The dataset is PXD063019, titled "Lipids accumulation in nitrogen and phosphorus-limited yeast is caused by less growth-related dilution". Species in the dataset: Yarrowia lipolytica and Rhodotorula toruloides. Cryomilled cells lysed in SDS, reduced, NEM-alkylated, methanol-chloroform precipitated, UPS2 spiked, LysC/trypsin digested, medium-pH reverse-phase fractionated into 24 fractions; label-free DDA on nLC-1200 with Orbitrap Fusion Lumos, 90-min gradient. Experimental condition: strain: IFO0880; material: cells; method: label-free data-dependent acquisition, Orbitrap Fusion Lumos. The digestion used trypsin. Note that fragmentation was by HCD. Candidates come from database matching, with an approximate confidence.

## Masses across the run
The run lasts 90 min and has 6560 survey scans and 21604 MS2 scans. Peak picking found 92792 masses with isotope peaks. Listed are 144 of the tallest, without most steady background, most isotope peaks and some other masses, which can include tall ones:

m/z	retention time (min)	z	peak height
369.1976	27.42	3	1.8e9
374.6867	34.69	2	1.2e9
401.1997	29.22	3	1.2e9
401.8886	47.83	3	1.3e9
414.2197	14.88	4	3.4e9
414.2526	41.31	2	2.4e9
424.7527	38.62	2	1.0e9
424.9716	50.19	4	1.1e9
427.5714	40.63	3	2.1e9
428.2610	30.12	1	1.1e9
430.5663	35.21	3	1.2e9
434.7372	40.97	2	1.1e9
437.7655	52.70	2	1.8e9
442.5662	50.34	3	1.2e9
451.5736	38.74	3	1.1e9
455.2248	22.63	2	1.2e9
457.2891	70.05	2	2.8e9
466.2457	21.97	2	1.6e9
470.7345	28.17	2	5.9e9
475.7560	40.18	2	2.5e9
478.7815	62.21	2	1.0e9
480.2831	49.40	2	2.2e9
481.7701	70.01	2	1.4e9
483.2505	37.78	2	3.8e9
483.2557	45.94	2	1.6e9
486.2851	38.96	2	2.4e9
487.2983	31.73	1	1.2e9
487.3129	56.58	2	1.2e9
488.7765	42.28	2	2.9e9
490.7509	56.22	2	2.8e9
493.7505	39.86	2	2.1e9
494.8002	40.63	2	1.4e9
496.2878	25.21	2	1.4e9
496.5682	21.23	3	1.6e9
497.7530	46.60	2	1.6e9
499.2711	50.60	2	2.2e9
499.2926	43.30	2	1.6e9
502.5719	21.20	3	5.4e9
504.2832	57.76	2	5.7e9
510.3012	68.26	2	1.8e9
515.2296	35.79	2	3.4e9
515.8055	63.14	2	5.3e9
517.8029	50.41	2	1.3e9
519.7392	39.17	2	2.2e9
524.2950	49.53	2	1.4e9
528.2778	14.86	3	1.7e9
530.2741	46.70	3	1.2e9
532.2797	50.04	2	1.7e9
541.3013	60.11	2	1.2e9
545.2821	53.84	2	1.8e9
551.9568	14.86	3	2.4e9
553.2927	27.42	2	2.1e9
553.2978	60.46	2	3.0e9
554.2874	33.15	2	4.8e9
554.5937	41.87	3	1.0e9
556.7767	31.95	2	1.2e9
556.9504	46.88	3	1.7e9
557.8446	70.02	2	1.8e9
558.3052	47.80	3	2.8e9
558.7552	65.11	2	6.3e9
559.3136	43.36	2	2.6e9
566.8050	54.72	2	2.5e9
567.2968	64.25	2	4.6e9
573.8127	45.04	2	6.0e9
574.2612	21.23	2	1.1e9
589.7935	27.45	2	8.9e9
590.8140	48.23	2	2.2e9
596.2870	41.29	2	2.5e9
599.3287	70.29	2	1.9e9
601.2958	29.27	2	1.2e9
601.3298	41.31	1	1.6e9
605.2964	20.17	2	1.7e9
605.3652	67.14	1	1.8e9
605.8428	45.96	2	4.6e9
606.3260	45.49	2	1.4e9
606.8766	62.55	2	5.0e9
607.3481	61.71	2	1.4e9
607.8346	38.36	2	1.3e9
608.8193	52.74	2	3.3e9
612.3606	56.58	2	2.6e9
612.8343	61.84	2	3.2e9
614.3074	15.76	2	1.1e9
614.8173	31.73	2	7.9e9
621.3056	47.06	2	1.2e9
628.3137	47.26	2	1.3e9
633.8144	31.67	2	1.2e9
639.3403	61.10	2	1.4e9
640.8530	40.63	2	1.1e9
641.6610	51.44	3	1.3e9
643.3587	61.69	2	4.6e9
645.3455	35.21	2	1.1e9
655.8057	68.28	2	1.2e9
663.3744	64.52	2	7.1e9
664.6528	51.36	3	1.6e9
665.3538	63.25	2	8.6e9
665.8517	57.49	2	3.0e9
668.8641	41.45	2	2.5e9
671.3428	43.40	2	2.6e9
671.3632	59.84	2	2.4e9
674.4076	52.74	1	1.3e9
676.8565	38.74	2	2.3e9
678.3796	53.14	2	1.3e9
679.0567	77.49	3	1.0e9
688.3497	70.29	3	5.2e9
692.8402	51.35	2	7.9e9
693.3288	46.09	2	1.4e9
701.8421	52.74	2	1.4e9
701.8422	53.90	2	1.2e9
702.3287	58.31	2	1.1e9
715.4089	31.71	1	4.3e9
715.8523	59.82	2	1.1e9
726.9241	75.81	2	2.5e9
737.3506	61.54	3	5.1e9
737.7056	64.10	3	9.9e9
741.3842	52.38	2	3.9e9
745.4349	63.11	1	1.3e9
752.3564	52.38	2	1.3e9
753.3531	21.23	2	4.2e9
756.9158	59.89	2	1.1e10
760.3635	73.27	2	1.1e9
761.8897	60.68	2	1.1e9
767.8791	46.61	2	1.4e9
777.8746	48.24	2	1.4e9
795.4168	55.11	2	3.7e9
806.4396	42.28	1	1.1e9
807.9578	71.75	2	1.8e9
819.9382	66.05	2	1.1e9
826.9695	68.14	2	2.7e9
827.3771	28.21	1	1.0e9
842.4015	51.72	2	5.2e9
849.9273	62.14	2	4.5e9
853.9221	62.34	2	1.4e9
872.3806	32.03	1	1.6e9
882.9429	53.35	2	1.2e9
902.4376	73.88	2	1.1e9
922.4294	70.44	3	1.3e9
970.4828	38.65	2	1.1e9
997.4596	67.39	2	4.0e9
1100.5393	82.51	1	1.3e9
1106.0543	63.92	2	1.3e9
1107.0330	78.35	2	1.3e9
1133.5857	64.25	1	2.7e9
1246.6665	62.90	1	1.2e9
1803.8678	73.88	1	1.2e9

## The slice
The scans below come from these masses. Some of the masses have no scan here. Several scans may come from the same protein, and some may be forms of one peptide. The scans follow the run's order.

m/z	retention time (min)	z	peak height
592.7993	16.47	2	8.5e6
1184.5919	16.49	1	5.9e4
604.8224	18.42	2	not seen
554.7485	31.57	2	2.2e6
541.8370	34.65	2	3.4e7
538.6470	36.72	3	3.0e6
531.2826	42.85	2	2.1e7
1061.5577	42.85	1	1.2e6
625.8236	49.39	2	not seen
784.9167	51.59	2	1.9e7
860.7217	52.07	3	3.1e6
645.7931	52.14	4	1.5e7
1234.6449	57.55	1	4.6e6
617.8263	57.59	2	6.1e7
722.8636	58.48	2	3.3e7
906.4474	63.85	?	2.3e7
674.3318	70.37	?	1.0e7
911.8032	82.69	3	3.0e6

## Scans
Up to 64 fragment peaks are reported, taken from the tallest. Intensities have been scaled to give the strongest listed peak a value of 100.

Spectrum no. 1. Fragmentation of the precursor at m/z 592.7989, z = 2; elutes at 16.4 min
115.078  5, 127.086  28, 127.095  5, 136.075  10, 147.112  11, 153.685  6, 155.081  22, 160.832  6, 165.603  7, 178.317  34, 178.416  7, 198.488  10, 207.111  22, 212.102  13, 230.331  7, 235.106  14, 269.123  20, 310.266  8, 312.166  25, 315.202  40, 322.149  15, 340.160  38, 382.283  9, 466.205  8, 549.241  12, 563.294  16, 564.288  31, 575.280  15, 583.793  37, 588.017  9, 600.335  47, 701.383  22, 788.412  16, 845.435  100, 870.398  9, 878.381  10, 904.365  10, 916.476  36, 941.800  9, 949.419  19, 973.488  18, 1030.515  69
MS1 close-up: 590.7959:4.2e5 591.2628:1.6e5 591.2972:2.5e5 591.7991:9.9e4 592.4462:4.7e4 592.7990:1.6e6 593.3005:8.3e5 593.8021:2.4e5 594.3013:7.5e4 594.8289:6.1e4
Fragment assignments: y(1) 147.112 | y(3) 315.202 | y(6) 600.335 | y(7) 701.383 | y(8) 788.412 | y(9) 845.435 | y(10) 916.476 | y(11) 973.488 | y(12) 1030.515 | y(13)^2 564.288 | b(2) 155.081 | b(3) 212.102 | b(4) 269.123 | b(5) 340.160 | b(11) 870.398 | b(5)-H2O 322.149 | b(7)-H2O 466.205 | a(2) 127.086 | a(5) 312.166 | parent-H2O^2 583.793
Assignment: GPGGAGSTPSTPAK
Confidence: very high

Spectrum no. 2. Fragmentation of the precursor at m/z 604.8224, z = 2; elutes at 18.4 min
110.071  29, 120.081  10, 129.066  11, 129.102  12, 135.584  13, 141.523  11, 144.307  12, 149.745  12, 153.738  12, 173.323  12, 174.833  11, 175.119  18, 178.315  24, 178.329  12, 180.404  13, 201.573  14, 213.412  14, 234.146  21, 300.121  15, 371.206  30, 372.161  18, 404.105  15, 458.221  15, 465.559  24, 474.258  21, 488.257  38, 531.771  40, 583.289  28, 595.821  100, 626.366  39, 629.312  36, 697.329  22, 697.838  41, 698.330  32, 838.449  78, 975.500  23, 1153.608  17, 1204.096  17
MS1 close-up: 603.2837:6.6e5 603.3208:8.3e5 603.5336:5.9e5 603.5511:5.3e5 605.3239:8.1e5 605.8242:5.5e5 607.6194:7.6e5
Fragment assignments: y(2) 234.146 | y(3) 371.206 | y(5) 583.289 | b(6) 626.366 | b(8) 838.449 | b(9) 975.500 | b(9)^2 488.257 | b(10)^2 531.771 | y(1)-H2O 129.102 | parent-H2O^2 595.821 | imm(H) 110.071
Assignment: GRELAVPDHSK
Confidence: high

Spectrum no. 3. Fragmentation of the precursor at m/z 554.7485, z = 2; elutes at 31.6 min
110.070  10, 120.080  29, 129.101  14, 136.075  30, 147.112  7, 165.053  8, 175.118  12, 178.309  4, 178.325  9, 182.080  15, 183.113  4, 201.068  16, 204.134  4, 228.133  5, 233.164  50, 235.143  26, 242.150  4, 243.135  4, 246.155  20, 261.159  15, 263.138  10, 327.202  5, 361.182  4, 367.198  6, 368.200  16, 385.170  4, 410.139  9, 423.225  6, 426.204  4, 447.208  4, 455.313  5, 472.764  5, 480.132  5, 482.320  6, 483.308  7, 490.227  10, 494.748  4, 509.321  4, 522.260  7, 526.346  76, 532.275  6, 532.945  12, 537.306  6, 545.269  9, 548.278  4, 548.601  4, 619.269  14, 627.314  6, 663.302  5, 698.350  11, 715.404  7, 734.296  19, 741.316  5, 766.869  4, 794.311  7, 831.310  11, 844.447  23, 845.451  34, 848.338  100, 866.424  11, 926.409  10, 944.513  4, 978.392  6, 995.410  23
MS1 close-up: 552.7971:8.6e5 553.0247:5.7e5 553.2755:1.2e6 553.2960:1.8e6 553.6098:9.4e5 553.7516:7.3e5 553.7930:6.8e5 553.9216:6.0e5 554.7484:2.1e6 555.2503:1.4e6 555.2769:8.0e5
Fragment assignments: y(1) 175.118 | y(2) 246.155 | y(3) 361.182 | y(6) 734.296 | y(7) 848.338 | y(8) 995.410 | b(2) 261.159 | b(4) 490.227 | b(5) 619.269 | y(7)-NH3 831.310 | y(8)-NH3 978.392 | a(2) 233.164 | imm(F) 120.080
Assignment: LFNDEEDAR
Confidence: very high

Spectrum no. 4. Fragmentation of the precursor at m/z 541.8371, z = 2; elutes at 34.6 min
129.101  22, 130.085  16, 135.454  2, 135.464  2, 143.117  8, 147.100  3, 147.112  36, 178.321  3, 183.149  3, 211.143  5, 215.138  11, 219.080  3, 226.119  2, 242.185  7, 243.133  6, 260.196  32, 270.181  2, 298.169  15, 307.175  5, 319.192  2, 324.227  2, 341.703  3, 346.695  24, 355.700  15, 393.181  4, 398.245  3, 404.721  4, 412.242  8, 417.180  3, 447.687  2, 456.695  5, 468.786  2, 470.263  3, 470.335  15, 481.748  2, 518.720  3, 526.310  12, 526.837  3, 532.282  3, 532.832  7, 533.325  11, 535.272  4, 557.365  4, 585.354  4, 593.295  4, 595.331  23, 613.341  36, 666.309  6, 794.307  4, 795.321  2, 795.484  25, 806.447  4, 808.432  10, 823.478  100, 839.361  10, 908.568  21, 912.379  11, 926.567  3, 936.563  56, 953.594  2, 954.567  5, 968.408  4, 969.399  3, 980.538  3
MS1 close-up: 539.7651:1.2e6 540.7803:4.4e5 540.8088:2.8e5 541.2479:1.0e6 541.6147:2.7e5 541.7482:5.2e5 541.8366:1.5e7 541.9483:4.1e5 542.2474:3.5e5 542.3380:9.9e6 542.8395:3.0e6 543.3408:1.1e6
Fragment assignments: y(1) 147.112 | y(2) 260.196 | y(4) 470.335 | y(5) 557.365 | y(10) 926.567 | b(6) 526.310 | b(7) 613.341 | b(7)^2 307.175 | b(8)^2 355.700 | b(9) 823.478 | b(9)^2 412.242 | b(10) 936.563 | b(10)^2 468.786 | y(1)-H2O 129.101 | y(1)-NH3 130.085 | y(2)-H2O 242.185 | y(5)-H2O^2 270.181 | b(7)-H2O 595.331 | b(7)-H2O^2 298.169 | b(8)-H2O^2 346.695 | b(9)-NH3 806.447 | a(9) 795.484 | a(10) 908.568 | parent-H2O^2 532.832 | parent-NH3^2 533.325 | internal PL-CO 183.149 | internal PL 211.143 | internal PLL 324.227
Assignment: RAAGAVSPLLK
Confidence: high

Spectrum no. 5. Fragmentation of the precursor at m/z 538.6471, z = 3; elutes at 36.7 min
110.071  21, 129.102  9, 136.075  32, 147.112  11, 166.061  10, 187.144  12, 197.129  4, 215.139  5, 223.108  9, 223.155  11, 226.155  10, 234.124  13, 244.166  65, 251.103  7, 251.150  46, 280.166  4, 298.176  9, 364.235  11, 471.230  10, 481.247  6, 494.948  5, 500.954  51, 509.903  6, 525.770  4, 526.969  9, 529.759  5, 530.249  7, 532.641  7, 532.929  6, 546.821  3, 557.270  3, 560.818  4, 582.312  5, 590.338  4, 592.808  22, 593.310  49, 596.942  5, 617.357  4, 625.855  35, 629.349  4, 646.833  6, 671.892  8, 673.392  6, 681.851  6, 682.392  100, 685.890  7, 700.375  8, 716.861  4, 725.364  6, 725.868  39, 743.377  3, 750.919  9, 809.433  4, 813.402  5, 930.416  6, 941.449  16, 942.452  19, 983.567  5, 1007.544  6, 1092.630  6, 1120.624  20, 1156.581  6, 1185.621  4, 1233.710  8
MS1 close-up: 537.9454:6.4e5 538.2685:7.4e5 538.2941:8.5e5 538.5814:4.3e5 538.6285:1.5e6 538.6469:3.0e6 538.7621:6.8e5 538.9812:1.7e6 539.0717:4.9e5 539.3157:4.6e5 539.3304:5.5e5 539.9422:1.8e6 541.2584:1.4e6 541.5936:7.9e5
Fragment assignments: y(1) 147.112 | y(2) 244.166 | y(7) 809.433 | y(10)^2 590.338 | y(11)^2 625.855 | y(12)^2 682.392 | y(13)^2 750.919 | y(13)^3 500.954 | b(2) 251.150 | b(3) 364.235 | b(11) 1233.710 | b(11)^2 617.357 | b(12)^2 685.890 | y(1)-H2O 129.102 | y(2)-H2O 226.155 | y(12)-H2O^2 673.392 | a(2) 223.155 | parent-H2O^3 532.641 | internal TL-CO 187.144 | internal TL-H2O 197.129 | internal TL 215.139 | imm(H) 110.071 | imm(Y) 136.075
Assignment: LHLATLRPAPYHPK
Confidence: very high

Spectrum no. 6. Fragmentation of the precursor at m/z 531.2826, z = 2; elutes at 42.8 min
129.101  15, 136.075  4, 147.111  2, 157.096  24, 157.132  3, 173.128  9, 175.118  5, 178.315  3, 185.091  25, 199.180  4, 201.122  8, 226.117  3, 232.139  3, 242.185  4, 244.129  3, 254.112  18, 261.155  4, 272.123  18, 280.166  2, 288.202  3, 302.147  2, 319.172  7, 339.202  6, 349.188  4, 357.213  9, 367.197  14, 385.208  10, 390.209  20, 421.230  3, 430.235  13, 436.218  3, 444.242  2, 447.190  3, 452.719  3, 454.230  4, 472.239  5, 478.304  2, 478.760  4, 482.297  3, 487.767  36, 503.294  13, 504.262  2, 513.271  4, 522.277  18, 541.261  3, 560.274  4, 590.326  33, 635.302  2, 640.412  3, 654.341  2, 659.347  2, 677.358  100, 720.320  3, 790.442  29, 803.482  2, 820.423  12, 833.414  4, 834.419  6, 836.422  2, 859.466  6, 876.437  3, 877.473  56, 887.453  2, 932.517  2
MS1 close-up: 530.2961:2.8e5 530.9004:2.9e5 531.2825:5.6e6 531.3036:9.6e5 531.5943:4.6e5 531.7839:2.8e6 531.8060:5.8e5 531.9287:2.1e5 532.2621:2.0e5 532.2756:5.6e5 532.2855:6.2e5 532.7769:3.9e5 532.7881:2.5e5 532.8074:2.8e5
Fragment assignments: y(1) 175.118 | y(2) 232.139 | y(3) 319.172 | y(4) 390.209 | y(5) 503.294 | y(6) 590.326 | y(7) 677.358 | y(8) 790.442 | y(9) 877.473 | y(10)^2 487.767 | b(2) 185.091 | b(3) 272.123 | b(4) 385.208 | b(5) 472.239 | b(10) 887.453 | y(3)-NH3 302.147 | y(7)-H2O 659.347 | y(9)-H2O 859.466 | y(9)-H2O^2 430.235 | y(10)-H2O^2 478.760 | b(3)-H2O 254.112 | b(4)-H2O 367.197 | b(5)-H2O 454.230 | b(6)-H2O 541.261 | b(7)-H2O 654.341 | a(2) 157.096 | a(3) 244.129 | a(4) 357.213 | a(5) 444.242 | parent-H2O^2 522.277 | internal SL-CO 173.128 | internal SL 201.122
Assignment: SPSLSSLASGR
Confidence: very high

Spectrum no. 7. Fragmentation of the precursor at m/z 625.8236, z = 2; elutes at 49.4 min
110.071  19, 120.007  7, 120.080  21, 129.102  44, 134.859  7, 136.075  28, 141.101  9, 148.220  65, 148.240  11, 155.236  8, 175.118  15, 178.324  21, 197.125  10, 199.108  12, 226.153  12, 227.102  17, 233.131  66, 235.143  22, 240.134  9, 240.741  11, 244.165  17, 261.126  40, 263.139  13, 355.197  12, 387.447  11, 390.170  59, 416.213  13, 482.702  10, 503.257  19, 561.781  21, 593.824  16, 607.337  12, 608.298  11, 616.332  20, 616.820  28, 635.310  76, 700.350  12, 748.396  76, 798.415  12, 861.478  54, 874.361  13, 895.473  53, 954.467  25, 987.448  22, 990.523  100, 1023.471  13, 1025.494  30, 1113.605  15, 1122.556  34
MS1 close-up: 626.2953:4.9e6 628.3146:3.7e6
Fragment assignments: y(1) 175.118 | y(6) 635.310 | y(7) 748.396 | y(8) 861.478 | y(9) 990.523 | b(2) 261.126 | b(3) 390.170 | b(4) 503.257 | b(5) 616.332 | a(2) 233.131 | parent-CH4SO^2 593.824 | parent-H2O^2 616.820
Assignment: M(ox)IELLTTNSGR
Confidence: very high

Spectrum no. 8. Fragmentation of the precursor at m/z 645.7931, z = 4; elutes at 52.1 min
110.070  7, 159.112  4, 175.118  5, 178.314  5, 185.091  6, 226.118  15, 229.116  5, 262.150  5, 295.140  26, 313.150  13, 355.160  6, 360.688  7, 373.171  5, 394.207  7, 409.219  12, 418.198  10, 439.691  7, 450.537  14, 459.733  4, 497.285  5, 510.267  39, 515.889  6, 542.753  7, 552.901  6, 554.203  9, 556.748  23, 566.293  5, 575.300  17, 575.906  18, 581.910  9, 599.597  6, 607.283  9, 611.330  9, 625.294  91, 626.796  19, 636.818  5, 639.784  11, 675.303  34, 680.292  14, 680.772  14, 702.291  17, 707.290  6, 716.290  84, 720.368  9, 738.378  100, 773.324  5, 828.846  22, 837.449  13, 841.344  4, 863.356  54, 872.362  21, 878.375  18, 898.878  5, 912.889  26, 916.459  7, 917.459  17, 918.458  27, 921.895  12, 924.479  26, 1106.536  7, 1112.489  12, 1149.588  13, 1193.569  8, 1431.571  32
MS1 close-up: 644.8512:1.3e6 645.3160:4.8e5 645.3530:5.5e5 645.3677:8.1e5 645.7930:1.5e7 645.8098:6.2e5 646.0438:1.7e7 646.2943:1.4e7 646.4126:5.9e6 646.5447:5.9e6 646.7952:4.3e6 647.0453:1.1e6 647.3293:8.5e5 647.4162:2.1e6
Fragment assignments: y(1) 175.118 | y(2) 262.150 | y(3) 409.219 | y(4) 510.267 | y(5) 625.294 | y(5)^2 313.150 | y(6) 738.378 | y(7) 837.449 | y(8) 924.479 | y(10) 1149.588 | y(10)^2 575.300 | b(9) 878.375 | b(9)^2 439.691 | b(11) 1112.489 | b(11)^2 556.748 | b(13)^2 680.772 | b(14) 1431.571 | b(14)^2 716.290 | b(16)^2 828.846 | b(16)^3 552.901 | b(17)^2 872.362 | b(17)^3 581.910 | b(18)^2 921.895 | y(5)-H2O 607.283 | y(6)-H2O 720.368 | y(6)-H2O^2 360.688 | y(10)-H2O^2 566.293 | b(14)-H2O^2 707.290 | b(17)-H2O^2 863.356 | b(18)-H2O^2 912.889 | internal PQ 226.118 | internal ID 229.116 | internal PHPC(triox)A 554.203 | imm(H) 110.070
Assignment: AAHSSHSAEPHPC(triox)APQSVIDTFSR
Confidence: high

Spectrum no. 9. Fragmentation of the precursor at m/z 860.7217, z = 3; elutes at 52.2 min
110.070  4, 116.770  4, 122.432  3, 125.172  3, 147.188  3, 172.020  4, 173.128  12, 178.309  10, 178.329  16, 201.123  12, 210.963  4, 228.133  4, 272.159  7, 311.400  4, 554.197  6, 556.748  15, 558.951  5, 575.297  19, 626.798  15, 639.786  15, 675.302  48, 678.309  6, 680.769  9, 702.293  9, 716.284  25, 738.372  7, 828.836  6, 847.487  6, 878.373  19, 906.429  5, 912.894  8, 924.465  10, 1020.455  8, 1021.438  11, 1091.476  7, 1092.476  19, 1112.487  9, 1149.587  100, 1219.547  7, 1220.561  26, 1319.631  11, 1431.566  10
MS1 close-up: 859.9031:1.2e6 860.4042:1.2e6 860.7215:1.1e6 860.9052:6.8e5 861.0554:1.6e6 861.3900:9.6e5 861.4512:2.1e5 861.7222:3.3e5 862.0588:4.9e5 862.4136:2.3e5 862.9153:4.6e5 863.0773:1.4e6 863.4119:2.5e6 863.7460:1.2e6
Fragment assignments: y(6) 738.372 | y(8) 924.465 | y(10) 1149.587 | y(10)^2 575.297 | y(22)^2 1219.547 | b(7) 678.309 | b(9) 878.373 | b(11) 1112.487 | b(11)^2 556.748 | b(13)^2 680.769 | b(14) 1431.566 | b(14)^2 716.284 | b(16)^2 828.836 | b(18)-H2O^2 912.894 | internal PHPC(triox)A 554.197 | imm(H) 110.070
Assignment: AAHSSHSAEPHPC(triox)APQSVIDTFSR
Confidence: low

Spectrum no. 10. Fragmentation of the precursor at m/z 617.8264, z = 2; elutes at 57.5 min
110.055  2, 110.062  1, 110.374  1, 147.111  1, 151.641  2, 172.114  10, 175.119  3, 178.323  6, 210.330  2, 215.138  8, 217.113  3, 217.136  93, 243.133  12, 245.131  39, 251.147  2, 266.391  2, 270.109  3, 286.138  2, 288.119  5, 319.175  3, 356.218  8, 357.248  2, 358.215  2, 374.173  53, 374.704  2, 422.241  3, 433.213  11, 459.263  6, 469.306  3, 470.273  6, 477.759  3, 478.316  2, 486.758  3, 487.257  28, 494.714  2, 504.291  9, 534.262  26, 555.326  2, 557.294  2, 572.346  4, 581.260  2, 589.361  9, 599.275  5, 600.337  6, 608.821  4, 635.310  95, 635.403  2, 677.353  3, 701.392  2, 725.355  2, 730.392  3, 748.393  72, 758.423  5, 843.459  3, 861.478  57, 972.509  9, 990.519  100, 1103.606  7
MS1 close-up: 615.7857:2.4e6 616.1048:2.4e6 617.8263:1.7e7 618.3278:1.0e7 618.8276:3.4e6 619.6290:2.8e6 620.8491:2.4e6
Compared with scan 7, the neutral mass is about 15.99 Da lighter. Shared peaks include scan 7's y(1), y(6), y(7), y(8) and y(9). Shifted by that mass: that scan's b(2) to 245.131, b(3) to 374.173, b(4) to 487.257, b(5) to 600.337.
Fragment assignments: y(1) 175.119 | y(3) 319.175 | y(4) 433.213 | y(5) 534.262 | y(6) 635.310 | y(7) 748.393 | y(7)^2 374.704 | y(8) 861.478 | y(9) 990.519 | y(10) 1103.606 | b(2) 245.131 | b(3) 374.173 | b(4) 487.257 | b(5) 600.337 | b(6) 701.392 | y(8)-H2O 843.459 | y(8)-H2O^2 422.241 | y(9)-H2O 972.509 | y(9)-H2O^2 486.758 | a(2) 217.136 | a(4) 459.263 | a(5) 572.346 | parent-H2O^2 608.821 | internal LT 215.138 | internal IE 243.133 | internal IEL 356.218
Assignment: MIELLTTNSGR
Confidence: very high

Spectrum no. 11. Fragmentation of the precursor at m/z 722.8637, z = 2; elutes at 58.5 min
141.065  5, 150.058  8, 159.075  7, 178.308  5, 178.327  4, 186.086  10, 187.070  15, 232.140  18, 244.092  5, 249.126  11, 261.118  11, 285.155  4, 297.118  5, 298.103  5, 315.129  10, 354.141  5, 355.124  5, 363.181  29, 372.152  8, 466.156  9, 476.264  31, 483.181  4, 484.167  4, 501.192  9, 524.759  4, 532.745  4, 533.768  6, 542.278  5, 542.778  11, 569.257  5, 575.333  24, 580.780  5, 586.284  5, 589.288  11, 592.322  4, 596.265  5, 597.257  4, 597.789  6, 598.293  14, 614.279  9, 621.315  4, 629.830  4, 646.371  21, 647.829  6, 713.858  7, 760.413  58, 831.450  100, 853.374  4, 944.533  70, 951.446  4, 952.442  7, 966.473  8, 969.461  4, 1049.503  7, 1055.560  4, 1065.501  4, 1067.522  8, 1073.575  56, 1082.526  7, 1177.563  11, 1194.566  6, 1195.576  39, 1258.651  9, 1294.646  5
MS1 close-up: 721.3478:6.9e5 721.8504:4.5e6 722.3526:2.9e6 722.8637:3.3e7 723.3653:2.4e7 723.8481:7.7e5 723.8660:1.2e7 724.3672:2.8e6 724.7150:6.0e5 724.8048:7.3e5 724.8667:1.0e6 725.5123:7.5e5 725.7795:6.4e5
Fragment assignments: y(2) 232.140 | y(3) 363.181 | y(4) 476.264 | y(5) 575.333 | y(6) 646.371 | y(7) 760.413 | y(8) 831.450 | y(9) 944.533 | y(10) 1073.575 | y(12) 1258.651 | y(12)^2 629.830 | b(2) 187.070 | b(3) 244.092 | b(4) 372.152 | b(5) 501.192 | b(6) 614.279 | b(10) 969.461 | y(10)-H2O 1055.560 | y(12)-NH3^2 621.315 | b(4)-H2O 354.141 | b(4)-NH3 355.124 | b(5)-H2O 483.181 | b(5)-NH3 484.167 | b(6)-H2O 596.265 | b(9)-NH3 853.374 | b(10)-H2O 951.446 | b(10)-NH3 952.442 | b(12)-H2O 1195.576 | a(2) 159.075 | a(6) 586.284 | parent-H2O^2 713.858 | internal GQ 186.086 | internal NAV 285.155 | internal EGQ-H2O 297.118 | internal EGQ 315.129
Assignment: GEGQELANAVIMGR
Confidence: very high

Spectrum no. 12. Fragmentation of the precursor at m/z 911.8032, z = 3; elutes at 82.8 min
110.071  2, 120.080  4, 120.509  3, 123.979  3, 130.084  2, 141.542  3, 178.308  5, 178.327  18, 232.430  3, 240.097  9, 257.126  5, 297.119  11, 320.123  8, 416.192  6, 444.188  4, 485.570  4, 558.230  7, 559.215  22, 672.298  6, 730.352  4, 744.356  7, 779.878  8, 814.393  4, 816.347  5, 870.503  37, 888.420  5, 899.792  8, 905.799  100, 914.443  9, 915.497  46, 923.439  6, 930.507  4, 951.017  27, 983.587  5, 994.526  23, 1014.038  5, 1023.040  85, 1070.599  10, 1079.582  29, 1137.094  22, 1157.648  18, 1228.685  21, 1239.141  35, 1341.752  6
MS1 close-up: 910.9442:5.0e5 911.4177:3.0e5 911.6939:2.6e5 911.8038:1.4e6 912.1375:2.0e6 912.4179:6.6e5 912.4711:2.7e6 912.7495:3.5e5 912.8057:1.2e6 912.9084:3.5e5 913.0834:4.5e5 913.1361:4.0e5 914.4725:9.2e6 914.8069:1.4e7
Fragment assignments: y(8) 870.503 | y(9) 983.587 | y(11) 1157.648 | y(12) 1228.685 | y(17)^2 915.497 | y(18)^2 951.017 | y(19)^2 994.526 | y(20)^2 1023.040 | y(21)^2 1079.582 | y(22)^2 1137.094 | y(24)^2 1239.141 | b(2) 257.126 | y(20)-H2O^2 1014.038 | b(2)-NH3 240.097 | b(3)-NH3 297.119 | b(4)-NH3 444.188 | b(5)-H2O 558.230 | b(5)-NH3 559.215 | b(6)-NH3 672.298 | b(8)-NH3 816.347 | b(14)-H2O^2 744.356 | b(15)-H2O^2 779.878 | b(18)-H2O^2 923.439 | parent-H2O^3 905.799 | internal GFD 320.123 | imm(H) 110.071 | imm(F) 120.080
Assignment: QQGFDLGSAPH(ox)THLASSLPSAVDILR
Confidence: very low
Alternative assignments: QQGFDLGSAPHTH(ox)LASSLPSAVDILR (very low)
Positional isomers that this scan does not fully resolve.

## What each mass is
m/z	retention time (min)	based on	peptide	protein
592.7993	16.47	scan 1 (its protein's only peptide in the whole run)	GPGGAGSTPSTPAK	Endoplasmic reticulum junction formation protein lunapark (A0A0K3C8D3) (rests on one peptide)
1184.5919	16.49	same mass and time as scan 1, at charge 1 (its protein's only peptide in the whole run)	GPGGAGSTPSTPAK	Endoplasmic reticulum junction formation protein lunapark (A0A0K3C8D3) (rests on one peptide)
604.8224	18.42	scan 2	GRELAVPDHSK	BY PROTMAP: gi|342319919|gb|EGU11864.1| Pre-mRNA-processing ATP-dependent RNA helicase PRP5 [Rhodotorula glutinis ATCC 204091] (A0A0K3CDE0)
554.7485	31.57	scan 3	LFNDEEDAR	BY PROTMAP: gi|342319919|gb|EGU11864.1| Pre-mRNA-processing ATP-dependent RNA helicase PRP5 [Rhodotorula glutinis ATCC 204091] (A0A0K3CDE0)
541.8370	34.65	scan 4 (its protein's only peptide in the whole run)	RAAGAVSPLLK	FAD dependent oxidoreductase (A0A0K3CCI9) (rests on one peptide)
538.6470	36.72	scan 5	LHLATLRPAPYHPK	Uncharacterized protein (A0A0K3CL02)
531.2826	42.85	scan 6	SPSLSSLASGR	Uncharacterized protein (A0A0K3CL02)
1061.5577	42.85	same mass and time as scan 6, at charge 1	SPSLSSLASGR	Uncharacterized protein (A0A0K3CL02)
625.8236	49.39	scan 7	M(ox)IELLTTNSGR	BY PROTMAP: gi|342319919|gb|EGU11864.1| Pre-mRNA-processing ATP-dependent RNA helicase PRP5 [Rhodotorula glutinis ATCC 204091] (A0A0K3CDE0)
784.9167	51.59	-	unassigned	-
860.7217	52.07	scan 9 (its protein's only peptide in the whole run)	AAHSSHSAEPHPC(triox)APQSVIDTFSR (only a guess)	Uncharacterized protein (A0A0K3CEH5), if the peptide is right (rests on one peptide)
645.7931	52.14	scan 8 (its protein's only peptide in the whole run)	AAHSSHSAEPHPC(triox)APQSVIDTFSR	Uncharacterized protein (A0A0K3CEH5) (rests on one peptide)
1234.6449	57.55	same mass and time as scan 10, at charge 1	MIELLTTNSGR	BY PROTMAP: gi|342319919|gb|EGU11864.1| Pre-mRNA-processing ATP-dependent RNA helicase PRP5 [Rhodotorula glutinis ATCC 204091] (A0A0K3CDE0)
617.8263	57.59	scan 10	MIELLTTNSGR	BY PROTMAP: gi|342319919|gb|EGU11864.1| Pre-mRNA-processing ATP-dependent RNA helicase PRP5 [Rhodotorula glutinis ATCC 204091] (A0A0K3CDE0)
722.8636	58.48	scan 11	GEGQELANAVIMGR	BY PROTMAP: gi|342319919|gb|EGU11864.1| Pre-mRNA-processing ATP-dependent RNA helicase PRP5 [Rhodotorula glutinis ATCC 204091] (A0A0K3CDE0)
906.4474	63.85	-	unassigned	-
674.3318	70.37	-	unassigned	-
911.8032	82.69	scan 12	QQGFDLGSAPH(ox)THLASSLPSAVDILR (only a guess)	BY PROTMAP: gi|342319919|gb|EGU11864.1| Pre-mRNA-processing ATP-dependent RNA helicase PRP5 [Rhodotorula glutinis ATCC 204091] (A0A0K3CDE0), if the peptide is right

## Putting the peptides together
- Scans 2, 3, 7, 10 and 11: 4 peptides of BY PROTMAP: gi|342319919|gb|EGU11864.1| Pre-mRNA-processing ATP-dependent RNA helicase PRP5 [Rhodotorula glutinis ATCC 204091] (FGENESH: predicted gene_2.226, A0A0K3CDE0). These scans cover residues 517-527, 708-718, 818-826 and 1355-1368 of its 1534 residues. Scan 12 may belong here too.
- Scans 5 and 6: 2 peptides of Uncharacterized protein (FGENESH: predicted gene_13.10, A0A0K3CL02). These scans cover residues 135-145 and 501-514 of its 633 residues.